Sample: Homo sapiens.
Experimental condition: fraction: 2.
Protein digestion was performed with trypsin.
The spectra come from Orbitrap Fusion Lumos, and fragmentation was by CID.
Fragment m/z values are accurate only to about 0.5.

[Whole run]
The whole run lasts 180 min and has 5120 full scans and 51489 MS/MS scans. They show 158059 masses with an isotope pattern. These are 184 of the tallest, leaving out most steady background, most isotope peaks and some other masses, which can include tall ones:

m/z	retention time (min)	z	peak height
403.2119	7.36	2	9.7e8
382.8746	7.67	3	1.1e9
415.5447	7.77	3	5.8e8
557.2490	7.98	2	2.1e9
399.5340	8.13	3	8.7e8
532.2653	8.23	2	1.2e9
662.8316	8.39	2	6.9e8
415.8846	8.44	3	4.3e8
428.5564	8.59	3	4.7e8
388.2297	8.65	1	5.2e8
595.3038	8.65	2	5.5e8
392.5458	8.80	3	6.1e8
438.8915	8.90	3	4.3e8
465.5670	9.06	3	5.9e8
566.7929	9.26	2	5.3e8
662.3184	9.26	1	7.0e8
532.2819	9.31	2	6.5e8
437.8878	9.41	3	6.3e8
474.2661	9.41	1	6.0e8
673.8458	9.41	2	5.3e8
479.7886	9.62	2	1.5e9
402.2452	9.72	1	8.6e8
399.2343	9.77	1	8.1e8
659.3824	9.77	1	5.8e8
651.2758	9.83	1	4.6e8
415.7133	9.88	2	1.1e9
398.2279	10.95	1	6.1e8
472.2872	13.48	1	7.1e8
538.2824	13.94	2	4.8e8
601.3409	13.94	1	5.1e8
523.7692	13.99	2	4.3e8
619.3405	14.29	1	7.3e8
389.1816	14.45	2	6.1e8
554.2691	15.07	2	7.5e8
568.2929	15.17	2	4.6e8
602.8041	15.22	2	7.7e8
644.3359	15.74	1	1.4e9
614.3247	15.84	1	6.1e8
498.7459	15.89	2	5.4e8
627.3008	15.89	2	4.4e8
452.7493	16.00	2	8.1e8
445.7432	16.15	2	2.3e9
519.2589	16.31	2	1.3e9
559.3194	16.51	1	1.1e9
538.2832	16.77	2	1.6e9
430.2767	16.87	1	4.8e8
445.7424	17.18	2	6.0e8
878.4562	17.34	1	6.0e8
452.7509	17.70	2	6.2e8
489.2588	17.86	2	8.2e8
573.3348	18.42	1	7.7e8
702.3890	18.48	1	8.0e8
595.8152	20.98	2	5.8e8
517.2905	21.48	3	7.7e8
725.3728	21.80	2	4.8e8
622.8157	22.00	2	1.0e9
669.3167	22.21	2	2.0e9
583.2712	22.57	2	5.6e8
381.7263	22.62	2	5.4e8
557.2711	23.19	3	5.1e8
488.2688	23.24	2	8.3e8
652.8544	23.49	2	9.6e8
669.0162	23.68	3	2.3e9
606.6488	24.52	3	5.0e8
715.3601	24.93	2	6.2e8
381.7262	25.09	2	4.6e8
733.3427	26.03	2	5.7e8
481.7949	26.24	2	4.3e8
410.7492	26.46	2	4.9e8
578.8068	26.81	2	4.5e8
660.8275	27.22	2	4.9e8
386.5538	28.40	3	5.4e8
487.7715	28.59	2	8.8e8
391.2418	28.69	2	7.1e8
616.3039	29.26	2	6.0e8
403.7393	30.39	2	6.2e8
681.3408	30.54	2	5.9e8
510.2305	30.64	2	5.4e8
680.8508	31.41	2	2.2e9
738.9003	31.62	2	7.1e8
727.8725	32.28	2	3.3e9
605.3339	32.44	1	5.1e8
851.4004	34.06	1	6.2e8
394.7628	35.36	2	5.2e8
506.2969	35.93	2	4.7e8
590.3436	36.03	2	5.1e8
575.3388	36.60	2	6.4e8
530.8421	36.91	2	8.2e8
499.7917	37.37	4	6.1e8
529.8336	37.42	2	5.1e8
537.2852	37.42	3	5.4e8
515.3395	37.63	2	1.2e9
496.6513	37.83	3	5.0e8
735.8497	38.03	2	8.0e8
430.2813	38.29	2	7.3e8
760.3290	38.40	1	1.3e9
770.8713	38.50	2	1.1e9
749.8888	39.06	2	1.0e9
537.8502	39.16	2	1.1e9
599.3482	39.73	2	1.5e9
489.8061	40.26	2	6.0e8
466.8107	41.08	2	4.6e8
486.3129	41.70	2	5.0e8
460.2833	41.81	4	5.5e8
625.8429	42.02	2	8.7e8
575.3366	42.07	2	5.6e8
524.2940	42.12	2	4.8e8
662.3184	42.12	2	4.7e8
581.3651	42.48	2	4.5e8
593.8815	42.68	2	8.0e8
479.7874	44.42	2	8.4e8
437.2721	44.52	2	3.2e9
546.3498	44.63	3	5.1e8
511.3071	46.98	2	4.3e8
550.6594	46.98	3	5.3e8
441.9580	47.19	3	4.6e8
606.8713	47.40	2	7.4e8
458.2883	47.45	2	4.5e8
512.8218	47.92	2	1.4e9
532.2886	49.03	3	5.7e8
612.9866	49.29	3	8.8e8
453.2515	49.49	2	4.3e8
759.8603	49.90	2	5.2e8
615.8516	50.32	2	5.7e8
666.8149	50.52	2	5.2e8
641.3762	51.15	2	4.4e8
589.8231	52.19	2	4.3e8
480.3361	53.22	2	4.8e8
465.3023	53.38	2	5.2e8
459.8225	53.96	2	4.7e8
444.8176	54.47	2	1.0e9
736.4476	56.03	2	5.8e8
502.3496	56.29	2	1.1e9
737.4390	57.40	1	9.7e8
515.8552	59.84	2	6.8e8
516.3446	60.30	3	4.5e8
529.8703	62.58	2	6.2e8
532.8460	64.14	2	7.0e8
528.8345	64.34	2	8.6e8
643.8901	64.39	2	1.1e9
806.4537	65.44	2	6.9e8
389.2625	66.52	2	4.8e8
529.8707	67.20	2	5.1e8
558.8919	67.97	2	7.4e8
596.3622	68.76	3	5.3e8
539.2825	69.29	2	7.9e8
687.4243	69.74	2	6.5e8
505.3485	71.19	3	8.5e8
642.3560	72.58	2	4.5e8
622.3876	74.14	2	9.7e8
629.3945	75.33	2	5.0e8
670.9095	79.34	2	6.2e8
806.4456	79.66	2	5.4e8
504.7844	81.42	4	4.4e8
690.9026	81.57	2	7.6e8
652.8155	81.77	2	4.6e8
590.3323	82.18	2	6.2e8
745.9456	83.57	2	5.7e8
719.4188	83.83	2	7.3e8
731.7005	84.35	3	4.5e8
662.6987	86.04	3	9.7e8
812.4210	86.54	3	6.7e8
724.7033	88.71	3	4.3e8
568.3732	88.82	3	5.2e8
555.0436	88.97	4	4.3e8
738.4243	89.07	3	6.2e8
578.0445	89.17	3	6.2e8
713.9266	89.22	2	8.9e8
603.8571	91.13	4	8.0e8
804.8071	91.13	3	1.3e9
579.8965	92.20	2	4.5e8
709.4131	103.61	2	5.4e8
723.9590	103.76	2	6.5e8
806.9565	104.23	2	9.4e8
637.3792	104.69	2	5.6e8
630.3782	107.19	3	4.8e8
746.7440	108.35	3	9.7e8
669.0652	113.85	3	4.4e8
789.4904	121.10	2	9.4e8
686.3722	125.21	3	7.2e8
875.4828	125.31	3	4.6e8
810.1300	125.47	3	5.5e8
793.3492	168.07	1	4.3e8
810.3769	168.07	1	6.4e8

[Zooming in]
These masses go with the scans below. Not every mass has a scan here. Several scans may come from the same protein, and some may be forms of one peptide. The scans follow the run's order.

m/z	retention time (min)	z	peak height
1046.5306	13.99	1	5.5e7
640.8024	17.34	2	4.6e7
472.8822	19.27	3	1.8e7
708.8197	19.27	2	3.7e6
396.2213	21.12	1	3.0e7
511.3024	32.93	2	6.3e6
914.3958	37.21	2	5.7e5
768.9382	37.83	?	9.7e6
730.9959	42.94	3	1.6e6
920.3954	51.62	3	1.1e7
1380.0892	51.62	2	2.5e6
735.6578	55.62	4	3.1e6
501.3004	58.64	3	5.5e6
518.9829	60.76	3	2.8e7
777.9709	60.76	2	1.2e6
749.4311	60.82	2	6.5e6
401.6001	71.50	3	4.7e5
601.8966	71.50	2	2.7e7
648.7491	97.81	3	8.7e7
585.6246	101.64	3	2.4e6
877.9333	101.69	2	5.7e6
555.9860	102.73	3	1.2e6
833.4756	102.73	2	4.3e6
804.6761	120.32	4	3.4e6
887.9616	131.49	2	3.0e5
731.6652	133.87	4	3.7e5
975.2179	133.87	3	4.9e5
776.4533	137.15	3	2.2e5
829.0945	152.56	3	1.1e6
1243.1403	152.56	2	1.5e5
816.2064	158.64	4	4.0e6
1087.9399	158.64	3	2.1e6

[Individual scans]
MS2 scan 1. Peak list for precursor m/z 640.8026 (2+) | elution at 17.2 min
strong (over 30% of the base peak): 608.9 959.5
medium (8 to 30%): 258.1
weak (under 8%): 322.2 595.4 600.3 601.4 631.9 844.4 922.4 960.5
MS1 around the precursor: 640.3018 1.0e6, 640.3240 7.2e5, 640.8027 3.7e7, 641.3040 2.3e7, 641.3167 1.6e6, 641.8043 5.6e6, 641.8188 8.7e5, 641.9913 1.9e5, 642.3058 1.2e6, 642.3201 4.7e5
Peaks accounted for: y2 +M(ox)R = 322.2 | y7 = 922.4 | b3 +(tmt)-EIE = 601.4 | b5 +NE = 844.4 | b6 +D = 959.5 | precursor-18(2+) = 631.9 | b6+i = 960.5
Interpretation: (tmt)-EIENEDM(ox)R, near certain

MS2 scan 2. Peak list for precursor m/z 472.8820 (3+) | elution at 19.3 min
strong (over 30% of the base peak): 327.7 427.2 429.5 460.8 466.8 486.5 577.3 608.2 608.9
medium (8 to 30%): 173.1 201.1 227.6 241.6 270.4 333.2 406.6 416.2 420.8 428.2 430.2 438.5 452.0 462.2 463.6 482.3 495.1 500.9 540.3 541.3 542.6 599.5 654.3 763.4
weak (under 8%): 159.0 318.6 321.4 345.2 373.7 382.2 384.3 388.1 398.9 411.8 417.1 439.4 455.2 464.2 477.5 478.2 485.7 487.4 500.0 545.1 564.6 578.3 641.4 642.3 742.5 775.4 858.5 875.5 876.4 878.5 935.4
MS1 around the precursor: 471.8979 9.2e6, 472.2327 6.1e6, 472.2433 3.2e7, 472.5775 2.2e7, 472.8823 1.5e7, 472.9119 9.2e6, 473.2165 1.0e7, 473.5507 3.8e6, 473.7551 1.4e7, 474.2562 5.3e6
Peaks accounted for: y3 +ASR = 333.2 | y4 +E = 462.2 | y5 +D = 577.3 | y6 +W = 763.4 | y6(2+) = 382.2 | y7 +D = 878.5 | y8 +G = 935.4 | b1 +(tmt)-D = 345.2 | b2 +H = 482.3 | b2(2+) = 241.6 | b3(2+) +G = 270.4 | b4 +D = 654.3 | b4(2+) = 327.7 | b5(2+) +W = 420.8 | b6(2+) +D = 478.2 | b7(2+) +E = 542.6 | b2-18 = 464.2 | precursor-18(3+) = 466.8 | Imm-W = 159.0
Interpretation: (tmt)-DHGDWDEASR, near certain

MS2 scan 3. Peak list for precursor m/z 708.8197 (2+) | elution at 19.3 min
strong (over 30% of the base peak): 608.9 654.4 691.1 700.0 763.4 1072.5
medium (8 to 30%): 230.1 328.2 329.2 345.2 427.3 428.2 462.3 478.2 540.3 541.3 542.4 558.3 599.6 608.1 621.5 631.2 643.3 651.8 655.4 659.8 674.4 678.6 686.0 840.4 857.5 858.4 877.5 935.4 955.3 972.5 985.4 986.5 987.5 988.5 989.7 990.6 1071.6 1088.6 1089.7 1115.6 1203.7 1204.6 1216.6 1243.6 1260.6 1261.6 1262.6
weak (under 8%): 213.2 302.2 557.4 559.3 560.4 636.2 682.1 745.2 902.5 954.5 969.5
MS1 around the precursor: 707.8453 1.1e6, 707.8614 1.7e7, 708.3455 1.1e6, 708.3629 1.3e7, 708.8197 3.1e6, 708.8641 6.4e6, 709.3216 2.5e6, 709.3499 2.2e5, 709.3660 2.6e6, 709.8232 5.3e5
The same neutral mass as scan 2, in a different charge state and at about the same time. Recurring here: scan 2's b1, b4, b6(2+), y4, y6 and y8.
Peaks accounted for: y4 = 462.3 | y6 +WD = 763.4 | y8 +GD = 935.4 | y9 +H = 1072.5 | b1 +(tmt)-D = 345.2 | b4 +HGD = 654.4 | b5 +W = 840.4 | b6 +D = 955.3 | b6(2+) = 478.2 | y6-18 = 745.2 | b4-18 = 636.2 | precursor-18(2+) = 700.0 | b4+i = 655.4
Interpretation: (tmt)-DHGDWDEASR, near certain

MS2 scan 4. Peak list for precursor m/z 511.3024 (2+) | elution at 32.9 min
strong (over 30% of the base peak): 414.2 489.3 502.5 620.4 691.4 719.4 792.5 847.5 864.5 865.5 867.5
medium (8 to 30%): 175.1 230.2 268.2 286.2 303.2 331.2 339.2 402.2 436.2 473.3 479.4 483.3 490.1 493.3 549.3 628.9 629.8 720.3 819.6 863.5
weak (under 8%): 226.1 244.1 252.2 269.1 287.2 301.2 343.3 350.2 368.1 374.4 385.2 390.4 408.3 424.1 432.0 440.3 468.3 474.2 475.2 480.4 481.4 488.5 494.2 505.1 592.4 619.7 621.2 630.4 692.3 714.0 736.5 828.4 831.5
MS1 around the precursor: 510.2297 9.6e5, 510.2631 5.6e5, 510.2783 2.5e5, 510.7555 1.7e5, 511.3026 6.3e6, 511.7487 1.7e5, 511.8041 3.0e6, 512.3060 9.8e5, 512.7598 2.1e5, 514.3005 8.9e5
Peaks accounted for: y1 +R = 175.1 | y4 +FVQ = 549.3 | y5 +A = 620.4 | y6 +A = 691.4 | b1 +(tmt)-T = 331.2 | b3 +AA = 473.3 | b5 +FV = 719.4 | b6 +Q = 847.5 | y2-17 = 286.2 | a2 = 374.4 | a4 = 592.4 | y2 or a1 = 303.2 | y3 or b2 = 402.2 | precursor-18(2+) = 502.5 | b3+i = 474.2 | y5+i = 621.2 | y6+i = 692.3 | b5+i = 720.3
Interpretation: (tmt)-TAAFVQR, likely; (tmt)-TAFLGQR, long shot
Different peptides fit this precursor.

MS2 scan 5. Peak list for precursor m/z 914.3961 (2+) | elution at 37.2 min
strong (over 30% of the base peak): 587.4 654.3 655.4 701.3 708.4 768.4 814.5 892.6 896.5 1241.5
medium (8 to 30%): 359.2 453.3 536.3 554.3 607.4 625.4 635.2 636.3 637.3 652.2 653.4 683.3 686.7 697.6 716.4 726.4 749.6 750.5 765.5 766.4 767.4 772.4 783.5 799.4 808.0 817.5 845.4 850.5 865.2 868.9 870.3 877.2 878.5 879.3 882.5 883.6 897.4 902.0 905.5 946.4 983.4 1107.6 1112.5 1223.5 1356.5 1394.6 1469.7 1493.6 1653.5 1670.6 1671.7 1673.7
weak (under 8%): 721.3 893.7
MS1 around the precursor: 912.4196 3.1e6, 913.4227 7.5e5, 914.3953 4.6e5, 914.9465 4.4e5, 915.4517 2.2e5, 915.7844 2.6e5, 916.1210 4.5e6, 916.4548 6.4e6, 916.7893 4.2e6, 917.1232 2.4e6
Peaks accounted for: y6 = 882.5 | y7 +T = 983.4 | y8 +E = 1112.5 | y9 +E = 1241.5 | y10 +D = 1356.5 | y11 +L = 1469.7 | b1 +(tmt)-E = 359.2 | b3 +LD = 587.4 | b4 +E = 716.4 | b5 +E = 845.4 | b6 +T = 946.4 | b9 +C(cam)QC(cam) = 1394.6 | b10 +V = 1493.6 | y9-18 = 1223.5 | a5 = 817.5 | precursor-18(2+) = 905.5 | y6+i = 883.6
Interpretation: (tmt)-ELDEETC(cam)QC(cam)VC(cam)R, near certain

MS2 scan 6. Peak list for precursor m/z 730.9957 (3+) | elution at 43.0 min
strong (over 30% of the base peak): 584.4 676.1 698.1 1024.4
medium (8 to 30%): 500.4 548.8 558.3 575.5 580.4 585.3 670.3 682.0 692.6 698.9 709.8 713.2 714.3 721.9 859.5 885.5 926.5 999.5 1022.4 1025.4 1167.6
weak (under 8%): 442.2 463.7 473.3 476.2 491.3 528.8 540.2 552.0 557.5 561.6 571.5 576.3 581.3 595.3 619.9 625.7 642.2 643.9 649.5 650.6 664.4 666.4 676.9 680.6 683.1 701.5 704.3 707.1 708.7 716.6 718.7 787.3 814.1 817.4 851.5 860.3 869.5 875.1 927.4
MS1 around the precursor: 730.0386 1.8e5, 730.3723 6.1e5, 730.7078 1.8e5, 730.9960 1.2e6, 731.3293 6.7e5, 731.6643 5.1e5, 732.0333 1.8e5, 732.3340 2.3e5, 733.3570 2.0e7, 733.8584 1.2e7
Peaks accounted for: y4 = 473.3 | y9 = 1024.4 | b4 = 558.3 | b7 +PTE = 885.5 | b8 +N = 999.5 | b8(2+) = 500.4 | b9(2+) +P = 548.8 | b10 +A = 1167.6 | b10(2+) = 584.4 | b18(2+) = 1022.4 | y9-98 = 926.5 | b10-18(2+) = 575.5 | precursor-98(3+) = 698.1 | y9+i = 1025.4
Interpretation: (tmt)-AGEAPTENPAPPTQQSS(ph)AE, toss-up; (tmt)-AGEAPTENPAPPTQQS(ph)SAE, toss-up
The doubt is over which residue is modified.

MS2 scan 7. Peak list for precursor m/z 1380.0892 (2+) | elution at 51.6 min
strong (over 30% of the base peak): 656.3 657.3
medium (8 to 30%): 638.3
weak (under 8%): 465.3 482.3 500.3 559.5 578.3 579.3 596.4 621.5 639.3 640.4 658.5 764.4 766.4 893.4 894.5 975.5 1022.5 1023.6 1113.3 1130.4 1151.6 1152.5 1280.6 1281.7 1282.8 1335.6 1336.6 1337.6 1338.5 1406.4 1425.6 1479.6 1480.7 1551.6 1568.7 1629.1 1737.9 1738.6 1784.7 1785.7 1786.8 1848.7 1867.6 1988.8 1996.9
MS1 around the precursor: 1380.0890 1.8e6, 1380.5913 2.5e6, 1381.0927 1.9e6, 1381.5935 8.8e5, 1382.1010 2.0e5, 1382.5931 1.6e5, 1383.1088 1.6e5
Peaks accounted for: y5 = 559.5 | y6 +P = 656.3 | y9 +GFD = 975.5 | b3 +(tmt)-NYA = 578.3 | b5 +GE = 764.4 | b7 +EE = 1022.5 | b8 +E = 1151.6 | b9 +E = 1280.6 | b10 +G = 1337.6 | b13 +SGS = 1568.7 | b15 +SE = 1784.7 | b17 +GF = 1988.8 | y6-18 = 638.3 | b13-17 = 1551.6 | y6+i = 657.3 | b7+i = 1023.6 | b10+i = 1338.5 | b15+i = 1785.7
Interpretation: (tmt)-NYAGEEEEEGSGSSEGFDPPATDR, near certain

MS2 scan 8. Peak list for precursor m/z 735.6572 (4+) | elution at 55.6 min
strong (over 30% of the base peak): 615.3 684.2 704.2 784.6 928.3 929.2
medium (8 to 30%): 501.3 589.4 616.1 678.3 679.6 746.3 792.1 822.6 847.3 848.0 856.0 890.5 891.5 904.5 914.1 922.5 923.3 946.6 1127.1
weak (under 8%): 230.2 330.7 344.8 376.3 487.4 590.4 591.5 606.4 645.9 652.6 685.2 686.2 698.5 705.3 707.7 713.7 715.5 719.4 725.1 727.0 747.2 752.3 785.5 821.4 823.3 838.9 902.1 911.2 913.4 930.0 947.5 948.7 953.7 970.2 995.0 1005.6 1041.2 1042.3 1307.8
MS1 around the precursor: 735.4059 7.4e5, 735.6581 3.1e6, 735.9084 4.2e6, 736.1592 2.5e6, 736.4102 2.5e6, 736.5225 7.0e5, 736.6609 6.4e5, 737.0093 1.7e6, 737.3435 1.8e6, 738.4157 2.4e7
Peaks accounted for: y1 +K(tmt) = 376.3 | y3 +NV = 589.4 | y4 +D = 704.2 | y6 +AD = 890.5 | y7 +D = 1005.6 | y10(2+) +GK(tmt)Y = 792.1 | y11(2+) +Q = 856.0 | y12(2+) +D = 913.4 | y13(2+) +L = 970.2 | b2(2+) +(tmt)-TK(tmt) = 344.8 | b5(2+) +PSE = 501.3 | b7(2+) +LD = 615.3 | b8(2+) +Q = 679.6 | b12(3+) = 684.2 | b14(3+) +AD = 746.3 | b15(3+) +D = 784.6 | b16(3+) +N = 822.6 | y12-18(2+) = 904.5 | y11-18(2+) or y11-17(2+) = 847.3 | y3+i = 590.4 | y4+i = 705.3 | y6+i = 891.5
Interpretation: (tmt)-TK(tmt)PSELDQGK(tmt)YDADDNVK(tmt), near certain

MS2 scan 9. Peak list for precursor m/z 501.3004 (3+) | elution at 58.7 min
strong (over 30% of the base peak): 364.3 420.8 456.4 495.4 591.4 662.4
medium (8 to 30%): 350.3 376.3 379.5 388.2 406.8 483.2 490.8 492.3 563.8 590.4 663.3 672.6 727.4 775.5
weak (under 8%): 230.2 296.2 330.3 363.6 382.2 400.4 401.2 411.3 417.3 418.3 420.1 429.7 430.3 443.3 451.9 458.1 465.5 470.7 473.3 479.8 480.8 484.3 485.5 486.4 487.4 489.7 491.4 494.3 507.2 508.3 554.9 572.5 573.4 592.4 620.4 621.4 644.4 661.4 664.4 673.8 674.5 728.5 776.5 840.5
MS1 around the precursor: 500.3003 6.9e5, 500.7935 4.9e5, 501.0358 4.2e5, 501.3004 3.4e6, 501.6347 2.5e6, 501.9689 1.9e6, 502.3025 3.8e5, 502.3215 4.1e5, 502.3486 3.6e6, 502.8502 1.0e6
Peaks accounted for: y1 +K(tmt) = 376.3 | y3 +SQ = 591.4 | y4 +A = 662.4 | y5 +I = 775.5 | y5(2+) = 388.2 | b2 +(tmt)-NV = 443.3 | b3 +F = 590.4 | b4 +H = 727.4 | b4(2+) = 364.3 | b5 +I = 840.5 | b5(2+) = 420.8 | b6(2+) +A = 456.4 | b8(2+) +SQ = 563.8 | y2-17 = 487.4 | b7-18(2+) = 490.8 | precursor-18(3+) = 495.4 | y3+i = 592.4 | y4+i = 663.3 | b4+i = 728.5 | y5+i = 776.5
Interpretation: (tmt)-NVFHIASQK(tmt), near certain

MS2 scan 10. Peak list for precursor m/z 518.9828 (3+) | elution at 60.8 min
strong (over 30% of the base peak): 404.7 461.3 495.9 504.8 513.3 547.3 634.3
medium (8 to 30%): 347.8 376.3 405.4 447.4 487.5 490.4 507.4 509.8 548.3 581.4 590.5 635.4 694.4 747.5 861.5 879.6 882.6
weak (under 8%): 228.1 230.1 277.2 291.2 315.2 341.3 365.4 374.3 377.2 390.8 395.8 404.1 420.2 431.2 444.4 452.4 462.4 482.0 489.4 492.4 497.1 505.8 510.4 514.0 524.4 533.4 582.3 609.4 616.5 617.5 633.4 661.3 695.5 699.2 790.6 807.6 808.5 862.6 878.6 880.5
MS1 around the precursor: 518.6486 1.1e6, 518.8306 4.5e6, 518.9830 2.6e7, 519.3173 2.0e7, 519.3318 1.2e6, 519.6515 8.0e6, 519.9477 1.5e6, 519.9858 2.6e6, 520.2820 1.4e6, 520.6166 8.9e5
Peaks accounted for: y1 +K(tmt) = 376.3 | y2 +N = 490.4 | y3 +G = 547.3 | y4 +S = 634.3 | y5 +L = 747.5 | y5(2+) = 374.3 | y6 +N = 861.5 | b2 +(tmt)-LT = 444.4 | b3 +H = 581.4 | b4 +L = 694.4 | b4(2+) = 347.8 | b5 +N = 808.5 | b5(2+) = 404.7 | b6(2+) +L = 461.3 | b7(2+) +S = 504.8 | b8(2+) +G = 533.4 | b9(2+) +N = 590.5 | y4-18 = 616.5 | b7-18(2+) = 495.9 | a1 = 315.2 | precursor-18(3+) = 513.3 | y1+i = 377.2 | y3+i = 548.3 | b3+i = 582.3 | y4+i = 635.4 | b4+i = 695.5 | y6+i = 862.6
Interpretation: (tmt)-LTHLNLSGNK(tmt), near certain

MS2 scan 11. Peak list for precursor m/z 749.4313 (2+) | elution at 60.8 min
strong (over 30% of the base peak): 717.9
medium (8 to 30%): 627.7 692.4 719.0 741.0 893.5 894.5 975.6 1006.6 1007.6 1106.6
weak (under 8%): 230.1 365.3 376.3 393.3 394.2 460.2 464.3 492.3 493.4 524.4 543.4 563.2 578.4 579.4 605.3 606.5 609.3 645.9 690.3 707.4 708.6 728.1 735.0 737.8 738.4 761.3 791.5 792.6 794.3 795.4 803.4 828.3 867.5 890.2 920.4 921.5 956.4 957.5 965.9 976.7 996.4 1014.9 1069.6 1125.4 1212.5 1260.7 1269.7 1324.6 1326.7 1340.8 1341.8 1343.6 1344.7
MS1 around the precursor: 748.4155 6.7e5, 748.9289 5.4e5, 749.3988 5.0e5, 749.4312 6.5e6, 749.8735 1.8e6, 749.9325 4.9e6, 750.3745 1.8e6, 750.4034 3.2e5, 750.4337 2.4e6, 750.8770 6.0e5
Peaks accounted for: y1 +K(tmt) = 376.3 | y3 +TT = 578.4 | y4 +E = 707.4 | y6 +GE = 893.5 | y7 +L = 1006.6 | b1 +(tmt)-Y = 393.3 | b2 +V = 492.3 | b3 +L = 605.3 | b5 +GE = 791.5 | b6 +E = 920.4 | y2-17 = 460.2 | y4-17 = 690.3 | a1 = 365.3 | a2 = 464.3 | y3+i = 579.4 | b5+i = 792.6
Interpretation: (tmt)-YVLGEETTK(tmt), near certain

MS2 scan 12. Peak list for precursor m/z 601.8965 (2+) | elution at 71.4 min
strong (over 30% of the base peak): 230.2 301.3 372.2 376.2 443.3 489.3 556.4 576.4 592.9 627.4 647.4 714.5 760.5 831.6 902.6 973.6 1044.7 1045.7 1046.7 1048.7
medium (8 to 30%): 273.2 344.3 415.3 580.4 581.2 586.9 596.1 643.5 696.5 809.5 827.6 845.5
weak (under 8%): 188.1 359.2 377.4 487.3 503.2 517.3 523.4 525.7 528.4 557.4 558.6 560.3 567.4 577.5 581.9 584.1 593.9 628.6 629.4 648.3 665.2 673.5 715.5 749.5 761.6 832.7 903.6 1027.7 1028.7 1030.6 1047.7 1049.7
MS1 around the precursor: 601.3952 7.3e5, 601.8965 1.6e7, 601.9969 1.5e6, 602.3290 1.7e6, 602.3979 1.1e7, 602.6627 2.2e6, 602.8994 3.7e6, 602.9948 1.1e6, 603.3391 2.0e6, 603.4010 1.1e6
Peaks accounted for: y1 +K(tmt) = 376.2 | y2 +L = 489.3 | y3 +S = 576.4 | y4 +A = 647.4 | y5 +L = 760.5 | y6 +A = 831.6 | y7 +A = 902.6 | b1 +(tmt)-A = 301.3 | b2 +A = 372.2 | b3 +A = 443.3 | b4 +L = 556.4 | b5 +A = 627.4 | b6 +S = 714.5 | b7 +L = 827.6 | y1-17 = 359.2 | b6-18 = 696.5 | b7-18 = 809.5 | a1 = 273.2 | a2 = 344.3 | a3 = 415.3 | a4 = 528.4 | precursor-18(2+) = 592.9 | y1+i = 377.4 | b4+i = 557.4 | y3+i = 577.5 | b5+i = 628.6 | y4+i = 648.3 | b6+i = 715.5 | y5+i = 761.6 | y6+i = 832.7 | y7+i = 903.6
Interpretation: (tmt)-AAALASLK(tmt), near certain

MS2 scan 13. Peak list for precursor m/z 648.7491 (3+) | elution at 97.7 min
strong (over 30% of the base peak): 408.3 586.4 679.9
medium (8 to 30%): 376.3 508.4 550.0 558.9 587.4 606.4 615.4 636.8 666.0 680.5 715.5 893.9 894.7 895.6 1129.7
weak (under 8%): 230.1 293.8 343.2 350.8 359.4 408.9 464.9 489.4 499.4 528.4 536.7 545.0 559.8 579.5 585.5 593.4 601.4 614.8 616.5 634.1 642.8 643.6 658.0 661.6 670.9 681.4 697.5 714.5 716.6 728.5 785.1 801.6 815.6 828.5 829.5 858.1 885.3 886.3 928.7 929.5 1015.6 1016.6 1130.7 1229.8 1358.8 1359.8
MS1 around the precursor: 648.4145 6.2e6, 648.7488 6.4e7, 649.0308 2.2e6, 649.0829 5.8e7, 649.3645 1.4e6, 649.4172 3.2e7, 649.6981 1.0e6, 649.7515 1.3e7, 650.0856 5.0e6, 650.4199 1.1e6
Peaks accounted for: y1 +K(tmt) = 376.3 | y2 +L = 489.4 | y3 +P = 586.4 | y3(2+) = 293.8 | y4 +E = 715.5 | y5 +L = 828.5 | y6 +T = 929.5 | y7 +S = 1016.6 | y8 +I = 1129.7 | y10(2+) +K(tmt)D = 801.6 | b1 +(tmt)-L = 343.2 | b3(2+) +K(tmt)D = 408.3 | b4(2+) +I = 464.9 | b5(2+) +S = 508.4 | b6(2+) +T = 558.9 | b7 +L = 1229.8 | b7(2+) = 615.4 | b8 +E = 1358.8 | b8(2+) = 679.9 | b9(2+) +P = 728.5 | b10(2+) +L = 785.1 | y4-18 = 697.5 | b5-18(2+) = 499.4 | b6-18(2+) = 550.0 | b7-18(2+) = 606.4 | b8-18(2+) = 670.9 | precursor-18(3+) = 642.8 | y3+i = 587.4 | y4+i = 716.6 | y5+i = 829.5 | y8+i = 1130.7 | b8+i = 1359.8
Interpretation: (tmt)-LK(tmt)DISTLEPLK(tmt), likely; (tmt)-IK(tmt)DLSTIEPLK(tmt), long shot
Leucine and isoleucine cannot be told apart here.

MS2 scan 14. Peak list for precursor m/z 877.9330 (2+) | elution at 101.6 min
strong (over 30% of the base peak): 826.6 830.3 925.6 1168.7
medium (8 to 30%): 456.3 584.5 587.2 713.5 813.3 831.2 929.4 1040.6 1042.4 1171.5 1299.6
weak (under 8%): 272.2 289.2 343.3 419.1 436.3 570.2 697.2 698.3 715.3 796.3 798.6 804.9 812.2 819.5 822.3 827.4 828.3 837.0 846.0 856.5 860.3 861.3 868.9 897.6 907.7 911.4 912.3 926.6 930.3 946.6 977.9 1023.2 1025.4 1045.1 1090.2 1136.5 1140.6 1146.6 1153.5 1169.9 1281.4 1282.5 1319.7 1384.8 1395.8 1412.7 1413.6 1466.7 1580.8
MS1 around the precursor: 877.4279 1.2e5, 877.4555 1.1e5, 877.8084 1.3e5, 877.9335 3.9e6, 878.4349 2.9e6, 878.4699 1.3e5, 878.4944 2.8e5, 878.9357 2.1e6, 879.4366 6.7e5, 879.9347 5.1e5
Peaks accounted for: y2 +NR = 289.2 | y3 +M(ox) = 436.3 | y4 +C(triox) = 587.2 | y5 +Q = 715.3 | y6 +D = 830.3 | y7 +V = 929.4 | y8 +I = 1042.4 | y9 +E = 1171.5 | y10 +Q = 1299.6 | y11 +L = 1412.7 | b1 +(tmt)-L = 343.3 | b2 +L = 456.3 | b3 +Q = 584.5 | b4 +E = 713.5 | b5 +I = 826.6 | b6 +V = 925.6 | b7 +D = 1040.6 | b8 +Q = 1168.7 | b9 +C(triox) = 1319.7 | b10 +M(ox) = 1466.7 | b11 +N = 1580.8 | y2-17 = 272.2 | y3-17 = 419.1 | y4-17 = 570.2 | y5-18 = 697.2 | y6-18 = 812.2 | y6-17 = 813.3 | y7-18 = 911.4 | y7-17 = 912.3 | y8-17 = 1025.4 | y9-18 = 1153.5 | y10-17 = 1282.5 | y11-17 = 1395.8 | b6-18 = 907.7 | a5 = 798.6 | precursor-18(2+) = 868.9 | b5+i = 827.4 | y6+i = 831.2 | b6+i = 926.6 | y7+i = 930.3 | b8+i = 1169.9 | y11+i = 1413.6
Interpretation: (tmt)-LLQEIVDQC(triox)M(ox)NR, very likely

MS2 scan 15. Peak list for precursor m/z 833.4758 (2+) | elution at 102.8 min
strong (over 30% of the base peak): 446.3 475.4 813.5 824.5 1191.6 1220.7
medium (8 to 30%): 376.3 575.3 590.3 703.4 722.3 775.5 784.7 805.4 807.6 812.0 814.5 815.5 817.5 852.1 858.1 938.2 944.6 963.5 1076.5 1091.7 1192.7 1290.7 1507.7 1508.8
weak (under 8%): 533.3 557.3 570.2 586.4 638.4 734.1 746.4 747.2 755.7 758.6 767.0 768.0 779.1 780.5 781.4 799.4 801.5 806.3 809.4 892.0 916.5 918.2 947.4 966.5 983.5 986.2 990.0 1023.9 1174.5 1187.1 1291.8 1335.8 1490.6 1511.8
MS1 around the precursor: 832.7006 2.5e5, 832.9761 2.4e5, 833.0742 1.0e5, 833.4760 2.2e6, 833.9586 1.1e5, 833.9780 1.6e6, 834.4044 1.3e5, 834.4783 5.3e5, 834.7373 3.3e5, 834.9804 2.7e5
Peaks accounted for: y1 +K(tmt) = 376.3 | y2 +V = 475.4 | y3 +D = 590.3 | y4 +L = 703.4 | y6 +LQ = 944.6 | y7 +F = 1091.7 | y8 +E = 1220.7 | y9 +D = 1335.8 | b2 +(tmt)-TD = 446.3 | b3 +E = 575.3 | b4 +F = 722.3 | b6 +LQ = 963.5 | b7 +L = 1076.5 | b8 +D = 1191.6 | b9 +V = 1290.7 | y5-18 = 813.5 | b3-18 = 557.3 | b5-18 = 817.5 | b8-17 = 1174.5 | precursor-18(2+) = 824.5 | b8+i = 1192.7 | b9+i = 1291.8
Interpretation: (tmt)-TDEFLQLDVK(tmt), near certain

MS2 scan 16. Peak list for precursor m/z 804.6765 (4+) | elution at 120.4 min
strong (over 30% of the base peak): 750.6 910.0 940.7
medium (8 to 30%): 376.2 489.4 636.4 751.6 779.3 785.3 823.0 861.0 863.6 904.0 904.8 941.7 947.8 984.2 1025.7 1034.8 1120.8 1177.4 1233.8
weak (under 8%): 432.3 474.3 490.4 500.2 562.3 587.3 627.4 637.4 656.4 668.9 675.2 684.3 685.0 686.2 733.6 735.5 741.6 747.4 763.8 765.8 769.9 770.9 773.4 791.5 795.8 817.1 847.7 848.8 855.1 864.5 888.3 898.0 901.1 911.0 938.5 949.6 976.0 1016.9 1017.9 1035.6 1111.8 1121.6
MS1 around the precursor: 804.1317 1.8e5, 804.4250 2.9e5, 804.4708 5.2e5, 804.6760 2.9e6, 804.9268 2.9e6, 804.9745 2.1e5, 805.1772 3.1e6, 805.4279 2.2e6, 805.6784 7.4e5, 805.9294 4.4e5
Peaks accounted for: y1 +K(tmt) = 376.2 | y2 +I = 489.4 | y3 +F = 636.4 | y4 +N = 750.6 | y5 +I = 863.6 | y5(2+) = 432.3 | y10(2+) = 668.9 | b13(2+) = 779.3 | b16(2+) +HDA = 940.7 | b17(2+) +S = 984.2 | b18(2+) +T = 1034.8 | b20(2+) +N(deam)G = 1120.8 | b21(2+) +L = 1177.4 | b22(2+) +I = 1233.8 | b18-18(2+) = 1025.7 | y2+i = 490.4 | y3+i = 637.4 | y4+i = 751.6 | y5+i = 864.5
Interpretation: (tmt)-IEPELDGSAQVTSHDASTN(deam)GLINFIK(tmt), likely

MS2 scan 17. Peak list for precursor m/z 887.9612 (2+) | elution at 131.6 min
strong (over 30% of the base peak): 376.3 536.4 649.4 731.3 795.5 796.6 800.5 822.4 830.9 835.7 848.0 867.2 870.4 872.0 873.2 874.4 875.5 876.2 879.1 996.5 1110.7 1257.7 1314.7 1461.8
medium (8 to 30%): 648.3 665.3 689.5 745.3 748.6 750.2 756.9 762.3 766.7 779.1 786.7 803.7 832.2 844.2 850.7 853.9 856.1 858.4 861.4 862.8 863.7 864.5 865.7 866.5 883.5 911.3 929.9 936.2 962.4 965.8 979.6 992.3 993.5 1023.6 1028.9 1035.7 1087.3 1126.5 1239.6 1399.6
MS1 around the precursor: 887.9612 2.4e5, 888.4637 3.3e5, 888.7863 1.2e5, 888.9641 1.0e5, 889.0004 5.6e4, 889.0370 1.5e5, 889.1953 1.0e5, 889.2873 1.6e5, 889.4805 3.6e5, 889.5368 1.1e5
Peaks accounted for: y1 +K(tmt) = 376.3 | y2 +C(cam) = 536.4 | y3 +L = 649.4 | y4 +F = 796.6 | y5 +S = 883.5 | y6 +I = 996.5 | y7 +N = 1110.7 | y8 +F = 1257.7 | y9 +G = 1314.7 | y10 +F = 1461.8 | y10(2+) = 731.3 | y12(2+) +GA = 795.5 | y13(2+) +A = 830.9 | b7 = 665.3 | b11 = 1126.5 | b12 +L = 1239.6 | b13 +C(cam) = 1399.6 | y5-17 = 866.5 | b7-17 = 648.3 | b8-17 = 762.3 | b10-17 = 962.4 | b10 or y6-17 = 979.6 | precursor-18(2+) = 879.1
Interpretation: NAGAFGFNISFLC(cam)K(tmt), near certain

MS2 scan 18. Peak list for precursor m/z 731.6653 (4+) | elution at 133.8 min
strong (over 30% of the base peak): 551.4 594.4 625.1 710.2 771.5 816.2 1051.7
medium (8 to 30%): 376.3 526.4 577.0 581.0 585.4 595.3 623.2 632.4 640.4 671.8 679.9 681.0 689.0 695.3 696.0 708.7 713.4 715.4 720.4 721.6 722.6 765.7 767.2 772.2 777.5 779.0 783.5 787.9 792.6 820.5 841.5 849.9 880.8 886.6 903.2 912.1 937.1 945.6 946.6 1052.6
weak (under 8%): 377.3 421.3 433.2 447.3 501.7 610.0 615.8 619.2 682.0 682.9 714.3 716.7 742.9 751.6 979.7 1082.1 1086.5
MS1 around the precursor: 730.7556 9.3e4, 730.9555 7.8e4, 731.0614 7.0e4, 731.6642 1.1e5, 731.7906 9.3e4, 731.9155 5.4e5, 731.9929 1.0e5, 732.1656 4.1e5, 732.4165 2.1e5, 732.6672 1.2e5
Peaks accounted for: y9 = 841.5 | y9(2+) = 421.3 | y11 +PL = 1051.7 | y11(2+) = 526.4 | y12(2+) +T = 577.0 | y19(2+) = 912.1 | b4 = 594.4 | b8(2+) = 501.7 | b9(2+) +V = 551.4 | b13(2+) = 779.0 | b16(2+) +GSA = 886.6 | b17(2+) +T = 937.1 | b4+i = 595.3 | y11+i = 1052.6
Interpretation: (tmt)-GHAVPPTLVPLMNGSATPLPTALGLGGR, very likely

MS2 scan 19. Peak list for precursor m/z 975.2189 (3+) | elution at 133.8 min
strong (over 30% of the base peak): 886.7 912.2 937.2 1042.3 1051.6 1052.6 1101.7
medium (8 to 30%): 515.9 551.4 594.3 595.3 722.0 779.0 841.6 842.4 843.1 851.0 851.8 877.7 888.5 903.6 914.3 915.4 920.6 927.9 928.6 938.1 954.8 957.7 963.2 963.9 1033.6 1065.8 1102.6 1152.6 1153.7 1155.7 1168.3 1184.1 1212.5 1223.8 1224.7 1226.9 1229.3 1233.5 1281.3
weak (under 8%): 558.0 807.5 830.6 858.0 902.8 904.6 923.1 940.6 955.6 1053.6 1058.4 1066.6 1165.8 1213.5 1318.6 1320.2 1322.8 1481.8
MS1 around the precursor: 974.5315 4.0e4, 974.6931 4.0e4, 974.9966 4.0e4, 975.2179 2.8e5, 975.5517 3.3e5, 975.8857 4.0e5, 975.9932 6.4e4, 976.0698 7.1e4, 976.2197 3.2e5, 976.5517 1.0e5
The same neutral mass as scan 18, in a different charge state and at about the same time. The peaks in common include scan 18's b4, b9(2+), b13(2+), b16(2+), b17(2+), y9, y11 and y19(2+).
Peaks accounted for: y9 = 841.6 | y11 +PL = 1051.6 | y12 +T = 1152.6 | y13 +A = 1223.8 | y16 +NGS = 1481.8 | y19(2+) +PLM = 912.2 | y24(2+) = 1165.8 | b4 = 594.3 | b9 = 1101.7 | b9(2+) = 551.4 | b12(2+) +PLM = 722.0 | b13(2+) +N = 779.0 | b15(2+) +GS = 851.0 | b16(2+) +A = 886.7 | b17(2+) +T = 937.2 | b19(2+) +PL = 1042.3 | b23(2+) = 1233.5 | b16-18(2+) = 877.7 | b4+i = 595.3 | y9+i = 842.4 | y11+i = 1052.6 | b9+i = 1102.6 | y12+i = 1153.7
Interpretation: (tmt)-GHAVPPTLVPLMNGSATPLPTALGLGGR, very likely

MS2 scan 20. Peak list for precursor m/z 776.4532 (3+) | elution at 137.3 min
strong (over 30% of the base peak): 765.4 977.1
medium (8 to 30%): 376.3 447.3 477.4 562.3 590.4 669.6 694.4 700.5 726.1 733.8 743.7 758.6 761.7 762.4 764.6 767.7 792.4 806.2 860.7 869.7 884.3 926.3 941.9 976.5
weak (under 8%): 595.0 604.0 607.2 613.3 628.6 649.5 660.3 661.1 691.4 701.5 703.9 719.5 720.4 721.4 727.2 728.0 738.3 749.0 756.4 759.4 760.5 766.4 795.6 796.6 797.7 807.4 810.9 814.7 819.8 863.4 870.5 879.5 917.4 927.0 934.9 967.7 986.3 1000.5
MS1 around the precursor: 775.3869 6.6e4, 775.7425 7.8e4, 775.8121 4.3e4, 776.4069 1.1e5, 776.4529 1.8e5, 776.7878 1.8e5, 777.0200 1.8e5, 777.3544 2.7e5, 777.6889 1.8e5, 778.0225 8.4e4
Peaks accounted for: y1 +K(tmt) = 376.3 | y2 +T = 477.4 | y3 +L = 590.4 | y4 +E = 719.5 | b9(2+) = 669.6 | b10(2+) +L = 726.1 | b11(2+) +A = 761.7 | b13(2+) +SE = 869.7 | b14(2+) +L = 926.3 | b15(2+) +T = 976.5
Interpretation: (tmt)-K(tmt)AGC(triox)AVTSLLASELTK(tmt), likely

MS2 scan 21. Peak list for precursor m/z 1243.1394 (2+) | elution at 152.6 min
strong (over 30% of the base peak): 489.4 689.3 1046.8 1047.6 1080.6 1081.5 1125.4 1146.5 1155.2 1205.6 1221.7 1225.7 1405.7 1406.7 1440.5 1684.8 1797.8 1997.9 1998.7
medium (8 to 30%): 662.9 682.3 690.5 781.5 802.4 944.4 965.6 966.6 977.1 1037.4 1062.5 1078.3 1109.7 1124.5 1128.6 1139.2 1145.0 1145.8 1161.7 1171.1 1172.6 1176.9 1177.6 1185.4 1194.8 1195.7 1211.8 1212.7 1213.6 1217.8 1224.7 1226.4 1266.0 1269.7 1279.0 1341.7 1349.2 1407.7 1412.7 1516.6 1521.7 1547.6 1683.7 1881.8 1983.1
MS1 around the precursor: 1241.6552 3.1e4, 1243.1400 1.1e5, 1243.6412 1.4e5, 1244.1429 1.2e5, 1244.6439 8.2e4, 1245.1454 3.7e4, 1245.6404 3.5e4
Peaks accounted for: y10 = 1046.8 | y11 +V = 1145.8 | y13 +ME = 1405.7 | y15 +YD = 1683.7 | b3 +(tmt)-SGD = 489.4 | b5 +TV = 689.3 | b6 +L = 802.4 | b7 +Y = 965.6 | b8 +D = 1080.6 | b9 +M = 1211.8 | y11-17 = 1128.6 | b8-18 = 1062.5 | b5+i = 690.5 | b7+i = 966.6 | y10+i = 1047.6 | b8+i = 1081.5 | b9+i = 1212.7 | y13+i = 1406.7
Interpretation: (tmt)-SGDTVLYDMEVGSALLTLESR, very likely

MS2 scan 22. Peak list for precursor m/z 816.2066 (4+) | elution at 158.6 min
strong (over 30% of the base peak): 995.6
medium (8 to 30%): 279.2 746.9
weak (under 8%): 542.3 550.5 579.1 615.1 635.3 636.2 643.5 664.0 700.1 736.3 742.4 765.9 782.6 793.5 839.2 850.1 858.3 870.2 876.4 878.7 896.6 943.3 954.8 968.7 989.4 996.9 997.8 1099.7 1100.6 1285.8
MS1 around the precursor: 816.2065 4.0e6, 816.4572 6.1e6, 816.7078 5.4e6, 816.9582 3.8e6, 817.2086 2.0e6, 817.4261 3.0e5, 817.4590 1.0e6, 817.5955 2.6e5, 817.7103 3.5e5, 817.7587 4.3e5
Peaks accounted for: y2 +PY = 279.2 | y3 +K(tmt) = 636.2 | y12(2+) = 782.6 | y17(2+) = 996.9 | b8 = 1099.7 | b15(2+) = 850.1 | b16(2+) +G = 878.7 | b25(3+) = 995.6 | b8+i = 1100.6
Interpretation: (tmt)-TITDVINIGIGGSDLGPLM(ox)VTEALK(tmt)PY, very likely

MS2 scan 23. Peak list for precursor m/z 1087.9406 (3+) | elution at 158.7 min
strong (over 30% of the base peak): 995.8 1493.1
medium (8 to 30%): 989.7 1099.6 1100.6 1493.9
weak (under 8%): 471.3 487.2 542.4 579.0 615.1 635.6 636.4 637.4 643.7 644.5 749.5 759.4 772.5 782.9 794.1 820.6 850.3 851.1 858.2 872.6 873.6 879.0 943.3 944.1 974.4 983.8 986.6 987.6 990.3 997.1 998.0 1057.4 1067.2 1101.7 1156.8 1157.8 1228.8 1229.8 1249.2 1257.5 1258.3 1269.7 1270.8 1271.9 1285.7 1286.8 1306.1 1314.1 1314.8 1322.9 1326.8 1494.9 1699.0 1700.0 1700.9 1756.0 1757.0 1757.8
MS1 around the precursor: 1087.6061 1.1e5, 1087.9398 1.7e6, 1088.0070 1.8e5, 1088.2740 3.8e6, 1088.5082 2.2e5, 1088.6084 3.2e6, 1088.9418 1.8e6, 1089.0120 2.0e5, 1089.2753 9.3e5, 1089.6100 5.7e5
The same neutral mass as scan 22, in a different charge state and at about the same time. Recurring here: scan 22's b8, y3 and y17(2+).
Peaks accounted for: y3 +K(tmt)PY = 636.4 | y17(2+) = 997.1 | b6 = 872.6 | b7 +N = 986.6 | b8 +I = 1099.6 | b9 +G = 1156.8 | b10 +I = 1269.7 | b15 = 1699.0 | b16 +G = 1756.0 | b18(2+) +PL = 983.8 | b23(2+) = 1257.5 | y3+i = 637.4 | b6+i = 873.6 | b8+i = 1100.6 | b9+i = 1157.8
Interpretation: (tmt)-TITDVINIGIGGSDLGPLM(ox)VTEALK(tmt)PY, very likely

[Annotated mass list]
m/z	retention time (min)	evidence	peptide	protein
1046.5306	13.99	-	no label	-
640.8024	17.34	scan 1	(tmt)-EIENEDM(ox)R	DIAPH1
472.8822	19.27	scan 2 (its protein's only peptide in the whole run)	(tmt)-DHGDWDEASR	CREG1 (rests on one peptide)
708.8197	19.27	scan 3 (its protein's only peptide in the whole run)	(tmt)-DHGDWDEASR	CREG1 (rests on one peptide)
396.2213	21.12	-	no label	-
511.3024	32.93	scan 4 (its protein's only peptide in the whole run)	(tmt)-TAAFVQR (uncertain)	TMEM177, if the peptide is right (rests on one peptide)
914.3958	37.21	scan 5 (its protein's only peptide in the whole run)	(tmt)-ELDEETC(cam)QC(cam)VC(cam)R	VEGFC (rests on one peptide)
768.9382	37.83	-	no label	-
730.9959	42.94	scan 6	(tmt)-AGEAPTENPAPPTQQSS(ph)AE (site uncertain)	YBX3
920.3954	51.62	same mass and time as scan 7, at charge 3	(tmt)-NYAGEEEEEGSGSSEGFDPPATDR	YBX3
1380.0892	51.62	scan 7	(tmt)-NYAGEEEEEGSGSSEGFDPPATDR	YBX3
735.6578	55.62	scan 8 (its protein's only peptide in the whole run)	(tmt)-TK(tmt)PSELDQGK(tmt)YDADDNVK(tmt)	RABL2A (or a close relative) (rests on one peptide)
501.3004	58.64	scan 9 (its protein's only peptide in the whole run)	(tmt)-NVFHIASQK(tmt)	RBIS (rests on one peptide)
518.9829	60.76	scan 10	(tmt)-LTHLNLSGNK(tmt)	ANP32B (or a close relative)
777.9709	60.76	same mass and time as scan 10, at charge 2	(tmt)-LTHLNLSGNK(tmt)	ANP32B (or a close relative)
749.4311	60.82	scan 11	(tmt)-YVLGEETTK(tmt)	RPAP2
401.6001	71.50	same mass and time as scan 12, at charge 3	(tmt)-AAALASLK(tmt)	SPTLC1
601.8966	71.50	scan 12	(tmt)-AAALASLK(tmt)	SPTLC1
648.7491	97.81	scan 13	(tmt)-LK(tmt)DISTLEPLK(tmt) (I or L uncertain)	ANP32B (or a close relative)
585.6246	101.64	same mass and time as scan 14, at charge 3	(tmt)-LLQEIVDQC(triox)M(ox)NR	SPTLC1
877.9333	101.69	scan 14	(tmt)-LLQEIVDQC(triox)M(ox)NR	SPTLC1
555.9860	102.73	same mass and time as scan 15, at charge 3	(tmt)-TDEFLQLDVK(tmt)	KLHL7
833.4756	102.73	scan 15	(tmt)-TDEFLQLDVK(tmt)	KLHL7
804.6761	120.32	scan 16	(tmt)-IEPELDGSAQVTSHDASTN(deam)GLINFIK(tmt) (uncertain)	GPI, if the peptide is right
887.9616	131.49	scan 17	NAGAFGFNISFLC(cam)K(tmt)	DIAPH1
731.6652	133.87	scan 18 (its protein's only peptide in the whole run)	(tmt)-GHAVPPTLVPLMNGSATPLPTALGLGGR	IRF2BP2 (rests on one peptide)
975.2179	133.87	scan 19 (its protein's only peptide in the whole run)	(tmt)-GHAVPPTLVPLMNGSATPLPTALGLGGR	IRF2BP2 (rests on one peptide)
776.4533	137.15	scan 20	(tmt)-K(tmt)AGC(triox)AVTSLLASELTK(tmt) (uncertain)	DIAPH1, if the peptide is right
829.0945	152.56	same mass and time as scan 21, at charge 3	(tmt)-SGDTVLYDMEVGSALLTLESR	STRN4
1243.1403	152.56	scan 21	(tmt)-SGDTVLYDMEVGSALLTLESR	STRN4
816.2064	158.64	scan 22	(tmt)-TITDVINIGIGGSDLGPLM(ox)VTEALK(tmt)PY	GPI
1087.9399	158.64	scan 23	(tmt)-TITDVINIGIGGSDLGPLM(ox)VTEALK(tmt)PY	GPI

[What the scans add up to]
- Scans 1 and 17: 2 peptides of Protein diaphanous homolog 1 (DIAPH1, O60610). These scans cover residues 352-359 and 993-1006 of its 1272 residues. Scan 20 may belong here too.
- Scans 6 and 7: 2 peptides of Y-box-binding protein 3 (YBX3, P16989). These scans cover residues 191-214 and 354-372 of its 372 residues.
- Scans 10 and 13: 2 peptides of Acidic leucine-rich nuclear phosphoprotein 32 family member B (ANP32B, Q92688). These scans cover residues 90-110 of its 251 residues. Each could also come from a close relative.
- Scans 12 and 14: 2 peptides of Serine palmitoyltransferase 1 (SPTLC1, O15269). These scans cover residues 119-126 and 411-422 of its 473 residues.